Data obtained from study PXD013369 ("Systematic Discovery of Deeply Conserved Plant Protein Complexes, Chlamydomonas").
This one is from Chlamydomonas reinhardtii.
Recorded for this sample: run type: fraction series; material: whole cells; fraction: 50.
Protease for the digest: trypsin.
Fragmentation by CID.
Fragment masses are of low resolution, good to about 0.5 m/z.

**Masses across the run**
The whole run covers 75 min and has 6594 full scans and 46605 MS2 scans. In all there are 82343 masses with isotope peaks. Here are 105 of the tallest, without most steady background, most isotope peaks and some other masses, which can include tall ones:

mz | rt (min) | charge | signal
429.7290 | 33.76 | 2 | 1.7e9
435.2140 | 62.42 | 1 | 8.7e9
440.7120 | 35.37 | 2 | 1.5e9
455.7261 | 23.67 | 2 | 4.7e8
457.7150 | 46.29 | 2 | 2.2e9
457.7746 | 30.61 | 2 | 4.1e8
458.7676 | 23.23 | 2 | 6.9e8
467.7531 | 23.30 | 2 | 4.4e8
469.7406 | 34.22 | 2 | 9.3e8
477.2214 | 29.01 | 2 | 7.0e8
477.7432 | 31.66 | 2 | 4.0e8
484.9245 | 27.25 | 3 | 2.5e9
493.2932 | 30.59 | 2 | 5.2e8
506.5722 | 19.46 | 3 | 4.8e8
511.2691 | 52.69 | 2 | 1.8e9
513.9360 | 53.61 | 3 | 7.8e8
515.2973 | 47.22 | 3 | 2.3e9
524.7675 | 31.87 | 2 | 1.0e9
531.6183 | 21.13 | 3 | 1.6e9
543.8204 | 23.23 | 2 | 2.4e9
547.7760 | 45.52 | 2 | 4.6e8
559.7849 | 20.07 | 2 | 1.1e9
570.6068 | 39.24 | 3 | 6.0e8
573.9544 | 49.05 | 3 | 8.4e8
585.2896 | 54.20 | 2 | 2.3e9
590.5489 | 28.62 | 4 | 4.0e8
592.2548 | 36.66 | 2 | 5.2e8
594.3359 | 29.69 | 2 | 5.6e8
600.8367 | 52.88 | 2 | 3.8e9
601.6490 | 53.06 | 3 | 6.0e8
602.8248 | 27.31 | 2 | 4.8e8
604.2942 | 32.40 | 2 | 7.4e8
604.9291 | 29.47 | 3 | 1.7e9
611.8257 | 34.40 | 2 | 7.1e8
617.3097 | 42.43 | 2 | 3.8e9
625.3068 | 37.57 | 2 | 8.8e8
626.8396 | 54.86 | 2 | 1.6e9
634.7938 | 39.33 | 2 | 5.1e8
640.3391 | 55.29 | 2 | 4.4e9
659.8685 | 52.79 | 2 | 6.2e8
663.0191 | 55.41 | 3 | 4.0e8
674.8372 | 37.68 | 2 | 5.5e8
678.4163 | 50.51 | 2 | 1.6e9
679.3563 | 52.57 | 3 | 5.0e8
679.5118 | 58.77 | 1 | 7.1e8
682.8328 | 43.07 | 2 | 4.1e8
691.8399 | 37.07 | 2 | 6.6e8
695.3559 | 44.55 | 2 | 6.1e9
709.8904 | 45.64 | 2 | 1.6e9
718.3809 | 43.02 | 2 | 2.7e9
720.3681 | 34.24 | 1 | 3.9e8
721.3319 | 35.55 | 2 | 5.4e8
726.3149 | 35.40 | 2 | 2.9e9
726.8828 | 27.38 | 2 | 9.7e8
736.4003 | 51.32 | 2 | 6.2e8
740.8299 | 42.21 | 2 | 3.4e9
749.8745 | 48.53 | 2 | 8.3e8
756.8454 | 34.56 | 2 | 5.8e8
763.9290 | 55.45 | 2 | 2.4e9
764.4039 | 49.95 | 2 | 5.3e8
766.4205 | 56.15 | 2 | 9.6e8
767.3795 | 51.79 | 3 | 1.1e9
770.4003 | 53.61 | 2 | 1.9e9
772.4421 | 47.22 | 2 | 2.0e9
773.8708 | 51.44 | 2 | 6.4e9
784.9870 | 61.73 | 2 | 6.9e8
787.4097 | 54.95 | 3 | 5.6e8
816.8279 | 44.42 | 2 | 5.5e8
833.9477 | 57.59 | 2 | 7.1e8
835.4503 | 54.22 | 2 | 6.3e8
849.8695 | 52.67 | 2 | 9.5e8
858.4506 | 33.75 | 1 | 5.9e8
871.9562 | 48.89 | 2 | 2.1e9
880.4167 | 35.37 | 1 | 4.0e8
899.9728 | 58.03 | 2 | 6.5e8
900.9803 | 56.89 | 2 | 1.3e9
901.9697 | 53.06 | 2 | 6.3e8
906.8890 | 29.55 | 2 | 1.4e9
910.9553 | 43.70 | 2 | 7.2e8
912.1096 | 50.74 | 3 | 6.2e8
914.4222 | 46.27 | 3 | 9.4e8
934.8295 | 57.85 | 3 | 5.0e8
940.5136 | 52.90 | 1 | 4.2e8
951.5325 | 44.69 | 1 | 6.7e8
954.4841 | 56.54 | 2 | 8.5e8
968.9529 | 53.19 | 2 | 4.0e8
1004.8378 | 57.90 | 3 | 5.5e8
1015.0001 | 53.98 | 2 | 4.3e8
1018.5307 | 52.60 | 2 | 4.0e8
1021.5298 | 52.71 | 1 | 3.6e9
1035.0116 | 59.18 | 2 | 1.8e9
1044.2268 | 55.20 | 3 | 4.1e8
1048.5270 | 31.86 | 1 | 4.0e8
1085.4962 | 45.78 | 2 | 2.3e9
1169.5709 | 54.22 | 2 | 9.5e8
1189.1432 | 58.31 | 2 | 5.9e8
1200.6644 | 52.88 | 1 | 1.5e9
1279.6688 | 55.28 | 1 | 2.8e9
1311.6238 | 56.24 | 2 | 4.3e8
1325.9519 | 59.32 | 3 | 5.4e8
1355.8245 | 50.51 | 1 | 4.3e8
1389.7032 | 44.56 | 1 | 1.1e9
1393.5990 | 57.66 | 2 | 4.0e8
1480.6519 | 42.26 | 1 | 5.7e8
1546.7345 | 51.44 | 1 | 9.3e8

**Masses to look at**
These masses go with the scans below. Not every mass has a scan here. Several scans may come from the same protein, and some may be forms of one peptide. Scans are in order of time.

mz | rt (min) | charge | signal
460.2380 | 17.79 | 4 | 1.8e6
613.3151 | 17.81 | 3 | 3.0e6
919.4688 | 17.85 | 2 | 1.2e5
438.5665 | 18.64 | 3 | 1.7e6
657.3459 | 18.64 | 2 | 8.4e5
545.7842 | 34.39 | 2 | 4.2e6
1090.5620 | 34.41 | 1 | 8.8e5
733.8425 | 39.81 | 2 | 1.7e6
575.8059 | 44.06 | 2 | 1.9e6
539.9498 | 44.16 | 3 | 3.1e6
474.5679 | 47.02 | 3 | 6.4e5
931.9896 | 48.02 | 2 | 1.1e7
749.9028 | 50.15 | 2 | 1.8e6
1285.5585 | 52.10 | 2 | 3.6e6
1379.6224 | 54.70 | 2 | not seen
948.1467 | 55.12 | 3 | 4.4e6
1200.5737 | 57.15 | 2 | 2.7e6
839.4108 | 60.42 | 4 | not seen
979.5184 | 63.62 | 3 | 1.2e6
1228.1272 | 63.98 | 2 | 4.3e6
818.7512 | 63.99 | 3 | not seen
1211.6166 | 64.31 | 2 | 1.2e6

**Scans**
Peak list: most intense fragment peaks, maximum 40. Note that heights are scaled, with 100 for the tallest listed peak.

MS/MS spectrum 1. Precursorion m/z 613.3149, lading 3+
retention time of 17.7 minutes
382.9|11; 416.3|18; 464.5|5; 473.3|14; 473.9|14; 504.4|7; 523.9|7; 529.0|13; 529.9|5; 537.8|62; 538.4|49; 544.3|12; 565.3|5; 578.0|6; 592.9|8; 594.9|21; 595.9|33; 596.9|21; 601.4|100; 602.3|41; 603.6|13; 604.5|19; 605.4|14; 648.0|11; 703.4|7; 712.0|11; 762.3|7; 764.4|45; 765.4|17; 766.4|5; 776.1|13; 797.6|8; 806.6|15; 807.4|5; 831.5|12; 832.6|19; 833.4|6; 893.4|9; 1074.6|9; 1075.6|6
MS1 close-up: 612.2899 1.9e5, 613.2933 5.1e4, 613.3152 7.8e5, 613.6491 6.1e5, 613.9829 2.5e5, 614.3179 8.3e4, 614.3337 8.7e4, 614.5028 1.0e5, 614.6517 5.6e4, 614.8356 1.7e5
Annotated peaks: 544.3 y4+, 601.4 y5+ +G, 764.4 y6+ +Y, 382.9 y6++, 893.4 y7+ +E, 504.4 y8++ +N, 806.6 y14++, 703.4 b6+, 831.5 b8+ +GA, 1074.6 b10+ +NE, 537.8 b10++, 648.0 b12++ +YG, 712.0 b13++ +Q, 776.1 b14++ +Q, 832.6 b15++ +L, 797.6 y14-H2O++, 529.0 b10-H2O++, 416.3 y3+ or b8++, 473.3 b9++ or a4+, 765.4 y6+ iso1, 1075.6 b10+ iso1
Top candidate: ILHHTTGANEYGQQLR - 99%
From: pyruvate decarboxylase (CHLRE_03g165700v5, A0A2K3DWR0)

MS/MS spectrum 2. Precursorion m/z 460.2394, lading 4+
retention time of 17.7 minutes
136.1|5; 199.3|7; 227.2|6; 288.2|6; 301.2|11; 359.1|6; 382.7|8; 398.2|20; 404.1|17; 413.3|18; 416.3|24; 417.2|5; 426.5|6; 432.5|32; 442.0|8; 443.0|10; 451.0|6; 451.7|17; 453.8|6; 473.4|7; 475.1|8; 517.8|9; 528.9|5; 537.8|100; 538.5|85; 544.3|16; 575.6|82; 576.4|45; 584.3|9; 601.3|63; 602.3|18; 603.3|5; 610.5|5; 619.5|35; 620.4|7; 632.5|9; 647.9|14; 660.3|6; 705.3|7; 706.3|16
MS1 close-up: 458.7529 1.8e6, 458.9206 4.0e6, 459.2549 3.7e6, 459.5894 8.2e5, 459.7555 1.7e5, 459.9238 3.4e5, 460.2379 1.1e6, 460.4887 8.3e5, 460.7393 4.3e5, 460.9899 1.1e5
The same neutral mass as scan 1, in a different charge state and at about the same time. The peaks in common include that scan's b10++, b12++, y4+, y5+ and y6++.
Annotated peaks: 288.2 y2+ +LR, 544.3 y4+ +QQ, 601.3 y5+ +G, 301.2 y5++, 382.7 y6++ +Y, 575.6 y15+++, 227.2 b2+ +IL, 537.8 b10++, 619.5 b11++ +Y, 413.3 b11+++, 647.9 b12++ +G, 432.5 b12+++, 517.8 b14+++ +QQ, 398.2 y3-H2O+, 528.9 b10-H2O++, 199.3 a2+, 416.3 y3+ or b8++, 584.3 b5-H2O+ or y5-NH3+, 136.1 immonium Y
Top candidate: ILHHTTGANEYGQQLR - 99%
From: pyruvate decarboxylase (CHLRE_03g165700v5, A0A2K3DWR0)

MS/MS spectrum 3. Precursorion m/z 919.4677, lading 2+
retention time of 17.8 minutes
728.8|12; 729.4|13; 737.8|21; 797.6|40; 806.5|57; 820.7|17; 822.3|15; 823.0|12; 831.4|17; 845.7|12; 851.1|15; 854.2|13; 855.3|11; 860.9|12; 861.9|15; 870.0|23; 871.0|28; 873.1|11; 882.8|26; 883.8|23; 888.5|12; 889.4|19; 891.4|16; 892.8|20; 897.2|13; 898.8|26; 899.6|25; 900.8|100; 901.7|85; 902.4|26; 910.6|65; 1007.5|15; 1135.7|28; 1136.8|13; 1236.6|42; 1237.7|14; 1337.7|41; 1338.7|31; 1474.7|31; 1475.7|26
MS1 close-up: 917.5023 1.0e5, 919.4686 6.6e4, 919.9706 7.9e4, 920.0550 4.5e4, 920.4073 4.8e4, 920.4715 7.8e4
Annotated peaks: 1007.5 y8+, 1135.7 y10+ +GA, 1236.6 y11+ +T, 1337.7 y12+ +T, 1474.7 y13+ +H, 806.5 y14++ +H, 831.4 b8+, 797.6 y14-H2O++, 910.6 prec-H2O++, 1136.8 y10+ iso1, 1338.7 y12+ iso1, 1475.7 y13+ iso1
Top candidate: ILHHTTGANEYGQQLR - 90%
From: pyruvate decarboxylase (CHLRE_03g165700v5, A0A2K3DWR0)

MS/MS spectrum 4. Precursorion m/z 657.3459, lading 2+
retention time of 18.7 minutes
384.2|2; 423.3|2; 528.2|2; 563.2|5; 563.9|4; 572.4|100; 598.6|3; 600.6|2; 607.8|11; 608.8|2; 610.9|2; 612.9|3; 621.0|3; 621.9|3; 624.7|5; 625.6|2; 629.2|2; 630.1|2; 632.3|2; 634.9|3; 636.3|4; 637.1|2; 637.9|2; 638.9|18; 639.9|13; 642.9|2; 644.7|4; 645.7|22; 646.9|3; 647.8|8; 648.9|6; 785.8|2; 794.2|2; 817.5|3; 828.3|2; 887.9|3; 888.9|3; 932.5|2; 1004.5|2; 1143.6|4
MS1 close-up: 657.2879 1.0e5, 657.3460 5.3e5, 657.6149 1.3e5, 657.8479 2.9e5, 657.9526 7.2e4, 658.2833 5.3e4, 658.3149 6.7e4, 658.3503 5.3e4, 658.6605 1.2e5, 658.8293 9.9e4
Annotated peaks: 423.3 y3+ +IYK, 817.5 y7+, 1143.6 y10+ +PND, 572.4 y10++, 607.8 y11++ +A, 1004.5 b10+
Top candidate: VAPNDTGHVIYK - 99%
From: pyruvate decarboxylase (CHLRE_03g165700v5, A0A2K3DWR0)

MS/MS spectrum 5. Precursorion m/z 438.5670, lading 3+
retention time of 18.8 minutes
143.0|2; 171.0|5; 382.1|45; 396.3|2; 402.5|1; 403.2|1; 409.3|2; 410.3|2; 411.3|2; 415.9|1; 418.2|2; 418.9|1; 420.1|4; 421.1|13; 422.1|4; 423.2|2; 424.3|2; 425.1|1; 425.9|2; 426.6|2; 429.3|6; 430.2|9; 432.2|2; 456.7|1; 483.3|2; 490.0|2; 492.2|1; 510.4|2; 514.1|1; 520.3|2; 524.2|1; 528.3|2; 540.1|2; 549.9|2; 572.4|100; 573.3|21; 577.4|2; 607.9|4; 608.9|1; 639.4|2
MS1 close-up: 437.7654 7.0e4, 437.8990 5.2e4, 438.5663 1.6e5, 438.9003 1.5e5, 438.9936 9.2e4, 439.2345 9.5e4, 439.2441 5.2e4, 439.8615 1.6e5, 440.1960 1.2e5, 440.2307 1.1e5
Annotated peaks: 409.3 y7++, 572.4 y10++ +PND, 607.9 y11++ +A, 171.0 b2+ +VA, 143.0 a2+, 382.1 b4+ or y10+++
Top candidate: VAPNDTGHVIYK - 99%
From: pyruvate decarboxylase (CHLRE_03g165700v5, A0A2K3DWR0)

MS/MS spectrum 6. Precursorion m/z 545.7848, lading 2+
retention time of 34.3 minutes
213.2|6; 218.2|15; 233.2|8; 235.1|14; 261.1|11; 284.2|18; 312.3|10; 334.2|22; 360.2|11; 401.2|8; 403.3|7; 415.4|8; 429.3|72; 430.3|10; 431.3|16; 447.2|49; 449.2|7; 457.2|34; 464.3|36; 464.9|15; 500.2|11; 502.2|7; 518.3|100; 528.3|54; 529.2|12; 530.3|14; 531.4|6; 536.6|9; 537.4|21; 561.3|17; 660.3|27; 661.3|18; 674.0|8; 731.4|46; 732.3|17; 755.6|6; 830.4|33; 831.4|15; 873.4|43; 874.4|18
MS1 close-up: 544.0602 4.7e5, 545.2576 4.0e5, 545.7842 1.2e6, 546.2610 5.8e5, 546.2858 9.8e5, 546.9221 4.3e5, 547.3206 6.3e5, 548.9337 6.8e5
Annotated peaks: 218.2 y2+ +AK, 430.3 y4+ +PD, 561.3 y5+ +M, 660.3 y6+ +V, 731.4 y7+ +A, 830.4 y8+ +V, 464.3 y9++ +P, 261.1 b2+ +YP, 360.2 b3+ +V, 431.3 b4+ +A, 530.3 b5+ +V, 873.4 b8+ +MPD, 233.2 a2+, 403.3 a4+, 502.2 a5+, 531.4 b5+ iso1, 732.3 y7+ iso1, 831.4 y8+ iso1, 874.4 b8+ iso1
Top candidate: YPVAVMPDAK - 99%
From: pyruvate decarboxylase (CHLRE_03g165700v5, A0A2K3DWR0)

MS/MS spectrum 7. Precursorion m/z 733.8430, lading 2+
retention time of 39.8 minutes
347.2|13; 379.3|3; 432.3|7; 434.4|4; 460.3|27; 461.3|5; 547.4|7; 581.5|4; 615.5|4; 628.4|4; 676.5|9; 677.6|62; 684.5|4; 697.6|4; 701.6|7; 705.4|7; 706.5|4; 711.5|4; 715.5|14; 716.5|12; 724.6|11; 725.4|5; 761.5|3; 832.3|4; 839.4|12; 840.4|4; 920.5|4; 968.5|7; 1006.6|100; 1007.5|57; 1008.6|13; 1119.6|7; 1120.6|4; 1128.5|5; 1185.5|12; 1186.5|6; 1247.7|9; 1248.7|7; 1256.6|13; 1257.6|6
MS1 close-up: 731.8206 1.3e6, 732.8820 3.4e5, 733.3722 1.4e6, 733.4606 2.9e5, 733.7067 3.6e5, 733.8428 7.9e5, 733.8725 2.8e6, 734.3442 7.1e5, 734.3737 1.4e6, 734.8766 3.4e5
Annotated peaks: 434.4 y3+ +QMR, 547.4 y4+ +L, 676.5 y5+ +E, 839.4 y6+ +Y, 968.5 y7+ +E, 1128.5 y8+ +C[Carbamidomethyl], 1185.5 y9+ +G, 1256.6 y10+ +A, 677.6 y11++ +P, 628.4 b6+, 920.5 b8+ +YE, 724.6 prec-H2O++, 840.4 y6+ iso1, 1186.5 y9+ iso1, 1257.6 y10+ iso1
Top candidate: LPAGC[Carbamidomethyl]EYELQMR - 99%
From: pyruvate decarboxylase (CHLRE_03g165700v5, A0A2K3DWR0)

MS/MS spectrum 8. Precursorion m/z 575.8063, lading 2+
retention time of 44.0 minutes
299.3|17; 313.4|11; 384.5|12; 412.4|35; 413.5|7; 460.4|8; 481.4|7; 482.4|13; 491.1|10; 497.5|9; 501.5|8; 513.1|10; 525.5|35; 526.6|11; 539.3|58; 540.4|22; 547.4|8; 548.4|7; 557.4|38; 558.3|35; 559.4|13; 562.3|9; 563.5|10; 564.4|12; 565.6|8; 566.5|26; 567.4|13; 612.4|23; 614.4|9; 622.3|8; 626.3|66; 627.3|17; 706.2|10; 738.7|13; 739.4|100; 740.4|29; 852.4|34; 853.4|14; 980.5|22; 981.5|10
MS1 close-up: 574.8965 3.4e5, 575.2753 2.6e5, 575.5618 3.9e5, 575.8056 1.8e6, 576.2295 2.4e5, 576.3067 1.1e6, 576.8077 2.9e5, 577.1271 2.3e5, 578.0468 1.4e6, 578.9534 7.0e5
Annotated peaks: 482.4 y3+ +FC[Carbamidomethyl]R, 539.3 y4+ +G, 626.3 y5+ +S, 739.4 y6+ +I, 852.4 y7+ +I, 980.5 y9+ +GA, 491.1 y9++, 299.3 b4+, 412.4 b5+ +I, 525.5 b6+ +I, 612.4 b7+ +S, 497.5 a6+, 413.5 b5+ iso1, 526.6 b6+ iso1, 540.4 y4+ iso1, 627.3 y5+ iso1, 740.4 y6+ iso1, 853.4 y7+ iso1, 981.5 y9+ iso1
Top candidate: AVGAIISGFC[Carbamidomethyl]R - 99%
From: Iron-sulfur cluster assembly protein (CHLRE_15g643600v5, A0A2K3CWZ1)

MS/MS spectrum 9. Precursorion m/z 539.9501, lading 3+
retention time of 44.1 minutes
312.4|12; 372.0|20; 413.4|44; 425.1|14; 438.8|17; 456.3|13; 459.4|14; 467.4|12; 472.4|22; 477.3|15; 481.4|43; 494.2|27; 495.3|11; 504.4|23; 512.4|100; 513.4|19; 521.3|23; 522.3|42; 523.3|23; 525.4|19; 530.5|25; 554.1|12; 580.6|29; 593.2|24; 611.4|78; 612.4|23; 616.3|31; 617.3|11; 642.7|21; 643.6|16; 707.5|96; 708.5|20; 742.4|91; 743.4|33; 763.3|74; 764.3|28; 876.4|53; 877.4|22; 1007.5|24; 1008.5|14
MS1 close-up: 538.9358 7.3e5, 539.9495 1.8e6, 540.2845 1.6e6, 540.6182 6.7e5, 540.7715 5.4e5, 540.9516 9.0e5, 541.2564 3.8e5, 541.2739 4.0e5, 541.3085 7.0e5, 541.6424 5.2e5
Annotated peaks: 413.4 y3+ +THR, 512.4 y4+ +V, 611.4 y5+ +V, 742.4 y6+ +M, 372.0 y6++, 456.3 b4+, 616.3 b5+ +C[Carbamidomethyl], 763.3 b6+ +F, 876.4 b7+ +I, 438.8 b7++, 1007.5 b8+ +M, 504.4 b8++, 554.1 b9++ +V, 513.4 y4+ iso1, 612.4 y5+ iso1, 617.3 b5+ iso1, 743.4 y6+ iso1, 764.3 b6+ iso1, 877.4 b7+ iso1, 1008.5 b8+ iso1
Top candidate: RGELC[Carbamidomethyl]FIMVVTHR - 99%
From: pyruvate decarboxylase (CHLRE_03g165700v5, A0A2K3DWR0)

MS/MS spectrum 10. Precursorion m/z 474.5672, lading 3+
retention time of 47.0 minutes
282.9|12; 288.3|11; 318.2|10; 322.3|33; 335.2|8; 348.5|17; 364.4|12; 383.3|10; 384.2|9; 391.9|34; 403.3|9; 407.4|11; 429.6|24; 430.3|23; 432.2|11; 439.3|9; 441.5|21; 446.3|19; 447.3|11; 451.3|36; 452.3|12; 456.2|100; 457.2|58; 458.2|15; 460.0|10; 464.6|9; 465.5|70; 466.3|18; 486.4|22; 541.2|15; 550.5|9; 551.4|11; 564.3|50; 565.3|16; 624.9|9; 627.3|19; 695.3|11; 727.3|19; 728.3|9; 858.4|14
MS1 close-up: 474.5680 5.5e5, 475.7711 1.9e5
Annotated peaks: 322.3 y2+ +FR, 451.3 y3+ +E, 564.3 y4+ +L, 282.9 y4++, 695.3 y5+ +M, 348.5 y5++, 441.5 y6++ +W, 541.2 b5+, 727.3 b6+ +W, 364.4 b6++, 858.4 b7+ +M, 429.6 b7++, 486.4 b8++ +L, 452.3 y3+ iso1, 565.3 y4+ iso1, 728.3 b6+ iso1
Top candidate: KGEPEWMLEFR - 99%
From: Iron-sulfur cluster assembly protein (CHLRE_15g643600v5, A0A2K3CWZ1)

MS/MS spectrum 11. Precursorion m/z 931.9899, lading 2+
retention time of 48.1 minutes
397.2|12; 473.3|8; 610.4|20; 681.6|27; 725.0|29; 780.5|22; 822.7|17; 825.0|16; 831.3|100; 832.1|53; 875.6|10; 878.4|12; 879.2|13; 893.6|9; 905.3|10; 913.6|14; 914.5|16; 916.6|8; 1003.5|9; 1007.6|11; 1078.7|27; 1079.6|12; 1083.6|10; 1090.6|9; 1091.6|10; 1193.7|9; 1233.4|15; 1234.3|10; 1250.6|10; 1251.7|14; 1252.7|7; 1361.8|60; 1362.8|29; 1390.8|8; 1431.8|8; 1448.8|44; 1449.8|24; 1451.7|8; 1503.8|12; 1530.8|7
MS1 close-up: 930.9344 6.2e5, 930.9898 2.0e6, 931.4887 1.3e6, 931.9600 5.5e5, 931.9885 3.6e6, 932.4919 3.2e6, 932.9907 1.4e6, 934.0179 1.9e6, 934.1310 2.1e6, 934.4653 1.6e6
Annotated peaks: 473.3 y4+, 610.4 y5+ +H, 780.5 y7+ +GL, 893.6 y8+ +L, 1007.6 y9+ +N, 1078.7 y10+ +A, 1193.7 y11+ +D, 1361.8 y13+ +PA, 681.6 y13++, 1448.8 y14+ +S, 725.0 y14++, 825.0 y16++ +TV, 1083.6 b11+, 1390.8 b14+ +GLH, 1503.8 b15+ +I, 1431.8 y14-NH3+, 1530.8 y15-NH3+, 397.2 b4-H2O+, 875.6 y17++ or y8-H2O+, 1079.6 y10+ iso1, 1362.8 y13+ iso1, 1449.8 y14+ iso1
Top candidate: [Acetyl]-ATTVSPADANLGLHIANR - 99%
From: pyruvate decarboxylase (CHLRE_03g165700v5, A0A2K3DWR0)

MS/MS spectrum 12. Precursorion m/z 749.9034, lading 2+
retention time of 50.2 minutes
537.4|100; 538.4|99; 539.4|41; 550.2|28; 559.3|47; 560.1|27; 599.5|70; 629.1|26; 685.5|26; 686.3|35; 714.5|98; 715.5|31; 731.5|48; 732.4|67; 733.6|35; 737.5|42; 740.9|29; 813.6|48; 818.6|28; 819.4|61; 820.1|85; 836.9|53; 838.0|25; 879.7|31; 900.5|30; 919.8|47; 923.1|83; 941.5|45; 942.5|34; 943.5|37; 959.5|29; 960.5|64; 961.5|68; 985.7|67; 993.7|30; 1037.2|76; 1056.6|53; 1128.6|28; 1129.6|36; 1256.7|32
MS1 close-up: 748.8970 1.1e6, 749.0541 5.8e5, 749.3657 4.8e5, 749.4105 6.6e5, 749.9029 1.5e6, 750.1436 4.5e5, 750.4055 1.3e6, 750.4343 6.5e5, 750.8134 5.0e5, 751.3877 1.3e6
Annotated peaks: 599.5 y5+, 714.5 y6+ +D, 813.6 y7+ +V, 941.5 y8+ +Q, 1056.6 y9+ +D, 1256.7 y11+ +SL, 629.1 y11++, 686.3 b6+, 900.5 b8+ +VD, 740.9 prec-H2O++, 715.5 y6+ iso1, 942.5 y8+ iso1
Top candidate: LESLDQVDPELLK - 99%
From: Iron-sulfur cluster assembly protein (CHLRE_15g643600v5, A0A2K3CWZ1)

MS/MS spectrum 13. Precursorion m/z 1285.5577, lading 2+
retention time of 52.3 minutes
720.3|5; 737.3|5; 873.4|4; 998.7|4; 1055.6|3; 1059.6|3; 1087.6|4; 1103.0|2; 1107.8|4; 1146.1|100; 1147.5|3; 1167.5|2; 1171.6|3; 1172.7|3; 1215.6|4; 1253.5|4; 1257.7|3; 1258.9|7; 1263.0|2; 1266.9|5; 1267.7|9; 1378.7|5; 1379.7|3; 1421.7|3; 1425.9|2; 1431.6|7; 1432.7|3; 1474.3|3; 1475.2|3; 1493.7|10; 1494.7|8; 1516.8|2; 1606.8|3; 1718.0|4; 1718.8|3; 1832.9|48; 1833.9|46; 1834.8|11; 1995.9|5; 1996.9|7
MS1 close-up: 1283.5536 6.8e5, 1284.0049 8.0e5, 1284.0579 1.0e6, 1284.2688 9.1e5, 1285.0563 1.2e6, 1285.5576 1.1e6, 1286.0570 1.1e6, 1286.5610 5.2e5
Annotated peaks: 873.4 y7+, 1087.6 y9+ +DV, 1215.6 y10+ +Q, 1378.7 y11+ +Y, 1493.7 y12+ +D, 1606.8 y13+ +I, 1832.9 y15+ +PE, 1995.9 y16+ +Y, 998.7 y16++, 737.3 b6+, 720.3 b6-NH3+, 1059.6 b9-NH3+, 1379.7 y11+ iso1, 1494.7 y12+ iso1, 1833.9 y15+ iso1, 1996.9 y16+ iso1
Top candidate: WSDNAYPEIDYQDVSYYSEPK as its M+1 isotope - 90%
From: Iron-sulfur cluster assembly protein (CHLRE_15g643600v5, A0A2K3CWZ1)

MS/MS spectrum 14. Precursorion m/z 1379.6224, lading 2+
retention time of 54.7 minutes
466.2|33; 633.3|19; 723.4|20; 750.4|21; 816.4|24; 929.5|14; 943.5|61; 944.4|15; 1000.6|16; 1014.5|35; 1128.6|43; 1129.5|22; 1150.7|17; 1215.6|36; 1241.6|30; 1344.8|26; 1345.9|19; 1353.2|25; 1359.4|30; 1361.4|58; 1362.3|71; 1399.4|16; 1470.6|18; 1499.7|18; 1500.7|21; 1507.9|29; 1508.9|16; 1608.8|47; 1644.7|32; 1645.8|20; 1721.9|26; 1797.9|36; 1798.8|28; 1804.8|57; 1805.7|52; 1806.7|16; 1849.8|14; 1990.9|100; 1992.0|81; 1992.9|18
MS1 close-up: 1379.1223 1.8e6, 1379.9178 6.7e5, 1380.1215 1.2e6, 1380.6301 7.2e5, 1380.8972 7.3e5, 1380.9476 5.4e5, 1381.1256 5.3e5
Annotated peaks: 466.2 y4+, 723.4 y7+ +AAD, 943.5 y9+ +GY, 1014.5 y10+ +A, 1128.6 y11+ +N, 1241.6 y12+ +L, 1644.7 y15+ +C[Carbamidomethyl]NE, 1804.8 y16+ +C[Carbamidomethyl], 1990.9 y17+ +W, 750.4 b7-NH3+, 1499.7 b12-NH3+, 944.4 y9+ iso1, 1129.5 y11+ iso1, 1500.7 b12-NH3+ iso1, 1645.8 y15+ iso1, 1805.7 y16+ iso1, 1992.0 y17+ iso1
Top candidate: QPELSLVWC[Carbamidomethyl]C[Carbamidomethyl]NELNAGYAADGYAR as its M+1 isotope - 50%; or QPELSLVWC[Carbamidomethyl]C[Carbamidomethyl]N[Deamidated]ELNAGYAADGYAR - 35%
Deamidation and a 13C precursor both add about 1 Da.
From: pyruvate decarboxylase (CHLRE_03g165700v5, A0A2K3DWR0)

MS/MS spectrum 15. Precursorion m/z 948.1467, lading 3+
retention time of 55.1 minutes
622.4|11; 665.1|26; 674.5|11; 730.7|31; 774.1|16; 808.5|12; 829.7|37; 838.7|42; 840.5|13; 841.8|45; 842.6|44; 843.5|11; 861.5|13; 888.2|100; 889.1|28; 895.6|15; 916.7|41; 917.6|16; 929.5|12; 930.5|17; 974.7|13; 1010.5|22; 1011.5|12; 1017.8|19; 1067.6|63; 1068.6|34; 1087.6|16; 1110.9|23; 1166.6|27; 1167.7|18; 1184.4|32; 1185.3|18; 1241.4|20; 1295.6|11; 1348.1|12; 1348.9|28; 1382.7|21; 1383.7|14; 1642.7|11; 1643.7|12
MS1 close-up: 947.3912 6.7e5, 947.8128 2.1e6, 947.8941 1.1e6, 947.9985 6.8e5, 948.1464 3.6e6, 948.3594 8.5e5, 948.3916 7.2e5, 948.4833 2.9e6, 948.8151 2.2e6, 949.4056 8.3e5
Annotated peaks: 622.4 y5+, 808.5 y6+ +W, 895.6 y7+ +S, 1010.5 y8+ +D, 1067.6 y9+ +G, 1166.6 y10+ +V, 1295.6 y11+ +E, 1382.7 y12+ +S, 861.5 b7+, 730.7 b13++, 774.1 b14++ +S, 838.7 b15++ +E, 888.2 b16++ +V, 916.7 b17++ +G, 1017.8 b19++ +DS, 1110.9 b20++ +W, 1184.4 b21++ +F, 1241.4 b22++ +N, 1348.1 b24++ +TL, 665.1 b12-H2O++, 829.7 b15-H2O++, 930.5 a8+, 1011.5 y8+ iso1, 1068.6 y9+ iso1, 1167.7 y10+ iso1, 1383.7 y12+ iso1
Top candidate: HIQHMLTPSTSLISEVGDSWFNTLK as its M+1 isotope - 98%
From: pyruvate decarboxylase (CHLRE_03g165700v5, A0A2K3DWR0)

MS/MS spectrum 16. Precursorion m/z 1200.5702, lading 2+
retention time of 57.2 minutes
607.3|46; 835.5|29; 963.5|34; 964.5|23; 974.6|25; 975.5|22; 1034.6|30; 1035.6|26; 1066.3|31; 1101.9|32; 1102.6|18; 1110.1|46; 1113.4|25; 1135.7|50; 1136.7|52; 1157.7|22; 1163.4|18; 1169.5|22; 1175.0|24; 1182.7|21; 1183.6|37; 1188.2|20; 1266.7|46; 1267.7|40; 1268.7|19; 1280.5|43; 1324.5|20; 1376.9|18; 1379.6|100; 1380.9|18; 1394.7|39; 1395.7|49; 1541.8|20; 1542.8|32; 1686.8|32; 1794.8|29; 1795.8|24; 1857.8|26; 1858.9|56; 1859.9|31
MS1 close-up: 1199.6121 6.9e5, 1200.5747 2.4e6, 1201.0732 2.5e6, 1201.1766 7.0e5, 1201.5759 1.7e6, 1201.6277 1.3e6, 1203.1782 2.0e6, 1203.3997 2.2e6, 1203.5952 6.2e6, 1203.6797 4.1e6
Annotated peaks: 607.3 y5+, 835.5 y7+ +EV, 963.5 y8+ +Q, 1034.6 y9+ +A, 1135.7 y10+ +T, 1266.7 y11+ +M, 1394.7 y12+ +Q, 1541.8 y13+ +F, 1857.8 y17+, 1066.3 y19++ +C[Carbamidomethyl]I, 1101.9 y20++ +A, 964.5 y8+ iso1, 1267.7 y11+ iso1
Top candidate: VVAC[Carbamidomethyl]IGDGSFQMTAQEVSTMLR - 99%
From: pyruvate decarboxylase (CHLRE_03g165700v5, A0A2K3DWR0)

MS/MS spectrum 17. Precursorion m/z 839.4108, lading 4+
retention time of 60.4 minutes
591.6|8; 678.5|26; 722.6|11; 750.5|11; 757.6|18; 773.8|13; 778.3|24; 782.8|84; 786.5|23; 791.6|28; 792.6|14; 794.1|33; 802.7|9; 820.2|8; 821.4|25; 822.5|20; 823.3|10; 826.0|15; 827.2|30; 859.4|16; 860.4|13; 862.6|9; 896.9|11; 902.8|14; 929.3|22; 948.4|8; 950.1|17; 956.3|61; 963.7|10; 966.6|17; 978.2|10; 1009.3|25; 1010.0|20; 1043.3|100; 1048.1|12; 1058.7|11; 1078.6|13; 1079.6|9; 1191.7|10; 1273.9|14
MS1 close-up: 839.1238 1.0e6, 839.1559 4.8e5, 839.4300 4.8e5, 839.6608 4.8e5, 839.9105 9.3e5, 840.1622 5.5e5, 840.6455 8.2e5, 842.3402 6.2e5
Annotated peaks: 678.5 y6+, 791.6 y7+ +I, 862.6 y8+ +A, 963.7 y9+ +T, 1078.6 y10+ +D, 1191.7 y11+ +L, 794.1 y21+++, 902.8 y24+++ +QVV, 956.3 y25+++ +C[Carbamidomethyl], 1043.3 y27+++ +TC[Carbamidomethyl], 778.3 b6+, 859.4 b7-H2O+, 1273.9 b22-H2O++, 792.6 y7+ iso1, 1079.6 y10+ iso1
Top candidate: EVTC[Carbamidomethyl]C[Carbamidomethyl]QVVIQHIEDAHMLLDTAISEAMLK - 99%
From: pyruvate decarboxylase (CHLRE_03g165700v5, A0A2K3DWR0)

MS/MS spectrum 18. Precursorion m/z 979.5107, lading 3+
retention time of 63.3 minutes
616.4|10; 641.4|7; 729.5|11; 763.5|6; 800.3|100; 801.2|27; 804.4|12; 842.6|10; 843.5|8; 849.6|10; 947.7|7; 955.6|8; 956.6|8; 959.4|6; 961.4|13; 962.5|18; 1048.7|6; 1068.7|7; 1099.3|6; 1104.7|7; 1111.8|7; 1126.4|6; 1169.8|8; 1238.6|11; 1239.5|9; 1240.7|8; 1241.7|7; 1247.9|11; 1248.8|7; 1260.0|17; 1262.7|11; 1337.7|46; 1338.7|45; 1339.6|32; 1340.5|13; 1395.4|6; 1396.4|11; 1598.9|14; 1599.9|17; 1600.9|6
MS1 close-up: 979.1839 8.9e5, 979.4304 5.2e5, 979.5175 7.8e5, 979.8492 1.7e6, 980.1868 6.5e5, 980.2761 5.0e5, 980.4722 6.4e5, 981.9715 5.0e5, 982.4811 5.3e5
Annotated peaks: 616.4 y5+, 729.5 y6+ +L, 842.6 y7+ +L, 955.6 y8+ +L, 1068.7 y9+ +L, 1599.9 y14+, 800.3 y14++, 959.4 y17++ +FAV, 1238.6 b11+, 1337.7 b12+ +V, 1104.7 b20++, 1239.5 b11+ iso1, 1338.7 b12+ iso1, 1600.9 y14+ iso1
Top candidate: LVEIGC[Carbamidomethyl]TSC[Carbamidomethyl]FAVPGDFN[Deamidated]LLLLDQLLK - 55%
From: pyruvate decarboxylase (CHLRE_03g165700v5, A0A2K3DWR0), if the peptide is right

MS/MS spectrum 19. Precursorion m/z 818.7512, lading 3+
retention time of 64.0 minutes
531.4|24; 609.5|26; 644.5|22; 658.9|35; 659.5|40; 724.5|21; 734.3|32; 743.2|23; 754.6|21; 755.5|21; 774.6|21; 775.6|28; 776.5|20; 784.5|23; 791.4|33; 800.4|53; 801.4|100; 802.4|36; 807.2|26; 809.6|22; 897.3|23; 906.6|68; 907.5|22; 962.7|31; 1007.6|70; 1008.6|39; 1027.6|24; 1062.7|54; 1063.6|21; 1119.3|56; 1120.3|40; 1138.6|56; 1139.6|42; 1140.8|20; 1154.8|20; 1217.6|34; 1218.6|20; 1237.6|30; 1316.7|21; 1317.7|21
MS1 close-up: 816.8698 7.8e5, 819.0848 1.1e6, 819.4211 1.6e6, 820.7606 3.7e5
Annotated peaks: 531.4 y5+, 644.5 y6+ +L, 791.4 y7+ +F, 906.6 y8+ +D, 1007.6 y9+ +T, 1138.6 y10+ +M, 1237.6 y11+ +V, 784.5 y14++ +GC[Carbamidomethyl]I, 1217.6 b12+, 609.5 b12++, 1316.7 b13+ +V, 658.9 b13++, 724.5 b14++ +M, 962.7 b18++, 1062.7 b20++ +EA, 1119.3 b21++ +L, 1154.8 b22++ +A, 907.5 y8+ iso1, 1008.6 y9+ iso1, 1139.6 y10+ iso1, 1218.6 b12+ iso1, 1317.7 b13+ iso1
Top candidate: VTLGNGPTFGC[Carbamidomethyl]IVMTDFLEALAK - 90%
From: pyruvate decarboxylase (CHLRE_03g165700v5, A0A2K3DWR0)

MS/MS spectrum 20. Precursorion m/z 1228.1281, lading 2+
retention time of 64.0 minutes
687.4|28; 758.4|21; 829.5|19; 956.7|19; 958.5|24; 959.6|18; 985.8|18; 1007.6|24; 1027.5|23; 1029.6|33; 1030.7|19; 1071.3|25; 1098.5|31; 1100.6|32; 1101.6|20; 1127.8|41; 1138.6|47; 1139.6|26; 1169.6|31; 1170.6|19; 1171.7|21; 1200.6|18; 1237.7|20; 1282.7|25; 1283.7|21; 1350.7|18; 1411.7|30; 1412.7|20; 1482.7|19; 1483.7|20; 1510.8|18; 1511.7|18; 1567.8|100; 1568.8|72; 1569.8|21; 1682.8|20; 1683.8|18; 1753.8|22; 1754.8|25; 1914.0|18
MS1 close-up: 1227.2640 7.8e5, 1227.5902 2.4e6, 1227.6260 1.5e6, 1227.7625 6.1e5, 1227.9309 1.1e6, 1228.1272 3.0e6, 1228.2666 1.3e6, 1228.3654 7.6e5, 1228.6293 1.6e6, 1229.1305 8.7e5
Annotated peaks: 1007.6 y9+, 1138.6 y10+ +M, 1237.7 y11+ +V, 1350.7 y12+ +I, 1510.8 y13+ +C[Carbamidomethyl], 1567.8 y14+ +G, 985.8 y18++, 1071.3 y20++ +GN, 1127.8 y21++ +L, 1200.6 b12-NH3+, 1139.6 y10+ iso1, 1511.7 y13+ iso1, 1568.8 y14+ iso1
Top candidate: VTLGNGPTFGC[Carbamidomethyl]IVMTDFLEALAK as its M+1 isotope - 85%
From: pyruvate decarboxylase (CHLRE_03g165700v5, A0A2K3DWR0)

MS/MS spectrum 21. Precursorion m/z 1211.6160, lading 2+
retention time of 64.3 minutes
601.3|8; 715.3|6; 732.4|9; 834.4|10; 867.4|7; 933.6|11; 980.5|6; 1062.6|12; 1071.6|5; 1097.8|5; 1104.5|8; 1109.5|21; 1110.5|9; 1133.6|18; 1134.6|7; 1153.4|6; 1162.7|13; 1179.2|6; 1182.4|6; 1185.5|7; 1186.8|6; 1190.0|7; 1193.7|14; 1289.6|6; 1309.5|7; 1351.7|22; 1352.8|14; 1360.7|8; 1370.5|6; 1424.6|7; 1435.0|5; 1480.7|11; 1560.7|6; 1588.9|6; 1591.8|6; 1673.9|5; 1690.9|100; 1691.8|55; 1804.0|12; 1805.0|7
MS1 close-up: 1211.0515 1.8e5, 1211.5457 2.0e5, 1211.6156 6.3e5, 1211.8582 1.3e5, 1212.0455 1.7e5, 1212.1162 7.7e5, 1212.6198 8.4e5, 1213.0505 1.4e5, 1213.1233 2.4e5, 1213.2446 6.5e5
Annotated peaks: 834.4 y7+, 933.6 y8+ +V, 1062.6 y9+ +E, 1133.6 y10+ +A, 1351.7 y12+ +FA, 1480.7 y13+ +E, 1690.9 y15+ +PL, 1804.0 y16+ +L, 1097.8 y19++ +FNE, 732.4 b6+, 1071.6 b9+ +PLE, 1289.6 b11+ +FA, 1360.7 b12+ +A, 1588.9 b14+ +EV, 1186.8 y11-H2O+, 1673.9 y15-NH3+, 601.3 b5-H2O+, 715.3 b6-NH3+, 1134.6 y10+ iso1, 1352.8 y12+ iso1, 1691.8 y15+ iso1, 1805.0 y16+ iso1
Top candidate: EVFNELPLEFAAEVNELMSLK - 90%
From: Iron-sulfur cluster assembly protein (CHLRE_15g643600v5, A0A2K3CWZ1)

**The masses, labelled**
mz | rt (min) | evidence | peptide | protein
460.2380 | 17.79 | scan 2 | ILHHTTGANEYGQQLR | pyruvate decarboxylase (A0A2K3DWR0)
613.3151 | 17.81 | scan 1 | ILHHTTGANEYGQQLR | pyruvate decarboxylase (A0A2K3DWR0)
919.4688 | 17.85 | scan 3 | ILHHTTGANEYGQQLR | pyruvate decarboxylase (A0A2K3DWR0)
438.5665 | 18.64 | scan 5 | VAPNDTGHVIYK | pyruvate decarboxylase (A0A2K3DWR0)
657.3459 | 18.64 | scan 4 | VAPNDTGHVIYK | pyruvate decarboxylase (A0A2K3DWR0)
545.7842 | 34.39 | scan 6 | YPVAVMPDAK | pyruvate decarboxylase (A0A2K3DWR0)
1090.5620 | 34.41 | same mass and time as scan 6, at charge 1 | YPVAVMPDAK | pyruvate decarboxylase (A0A2K3DWR0)
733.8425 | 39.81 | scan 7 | LPAGC[Carbamidomethyl]EYELQMR | pyruvate decarboxylase (A0A2K3DWR0)
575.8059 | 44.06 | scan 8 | AVGAIISGFC[Carbamidomethyl]R | Iron-sulfur cluster assembly protein (A0A2K3CWZ1)
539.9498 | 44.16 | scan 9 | RGELC[Carbamidomethyl]FIMVVTHR | pyruvate decarboxylase (A0A2K3DWR0)
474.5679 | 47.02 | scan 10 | KGEPEWMLEFR | Iron-sulfur cluster assembly protein (A0A2K3CWZ1)
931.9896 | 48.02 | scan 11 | [Acetyl]-ATTVSPADANLGLHIANR | pyruvate decarboxylase (A0A2K3DWR0)
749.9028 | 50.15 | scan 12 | LESLDQVDPELLK | Iron-sulfur cluster assembly protein (A0A2K3CWZ1)
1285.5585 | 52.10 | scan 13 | WSDNAYPEIDYQDVSYYSEPK as its M+1 isotope | Iron-sulfur cluster assembly protein (A0A2K3CWZ1)
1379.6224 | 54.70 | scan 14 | QPELSLVWC[Carbamidomethyl]C[Carbamidomethyl]NELNAGYAADGYAR as its M+1 isotope (uncertain) | pyruvate decarboxylase (A0A2K3DWR0)
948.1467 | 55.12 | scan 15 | HIQHMLTPSTSLISEVGDSWFNTLK as its M+1 isotope | pyruvate decarboxylase (A0A2K3DWR0)
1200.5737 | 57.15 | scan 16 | VVAC[Carbamidomethyl]IGDGSFQMTAQEVSTMLR | pyruvate decarboxylase (A0A2K3DWR0)
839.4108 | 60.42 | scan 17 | EVTC[Carbamidomethyl]C[Carbamidomethyl]QVVIQHIEDAHMLLDTAISEAMLK | pyruvate decarboxylase (A0A2K3DWR0)
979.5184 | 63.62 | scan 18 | LVEIGC[Carbamidomethyl]TSC[Carbamidomethyl]FAVPGDFN[Deamidated]LLLLDQLLK (uncertain) | pyruvate decarboxylase (A0A2K3DWR0), if the peptide is right
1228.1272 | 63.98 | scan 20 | VTLGNGPTFGC[Carbamidomethyl]IVMTDFLEALAK as its M+1 isotope | pyruvate decarboxylase (A0A2K3DWR0)
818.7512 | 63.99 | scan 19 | VTLGNGPTFGC[Carbamidomethyl]IVMTDFLEALAK | pyruvate decarboxylase (A0A2K3DWR0)
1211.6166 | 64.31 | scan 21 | EVFNELPLEFAAEVNELMSLK | Iron-sulfur cluster assembly protein (A0A2K3CWZ1)

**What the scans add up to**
- Scans 1, 2, 3, 4, 5, 6, 7, 9, 11, 14, 15, 16, 17, 19 and 20: 11 peptides of pyruvate decarboxylase (CHLRE_03g165700v5, A0A2K3DWR0). These scans cover residues 2-19, 46-69, 118-133, 137-165, 247-256, 321-343, 345-356, 382-406, 409-420, 447-468 and 538-550 of its 580 residues. Scan 18 may belong here too.
- Scans 8, 10, 12, 13 and 21: 5 peptides of Iron-sulfur cluster assembly protein (CHLRE_15g643600v5, A0A2K3CWZ1). These scans cover residues 94-104, 119-139, 144-156 and 493-524 of its 530 residues.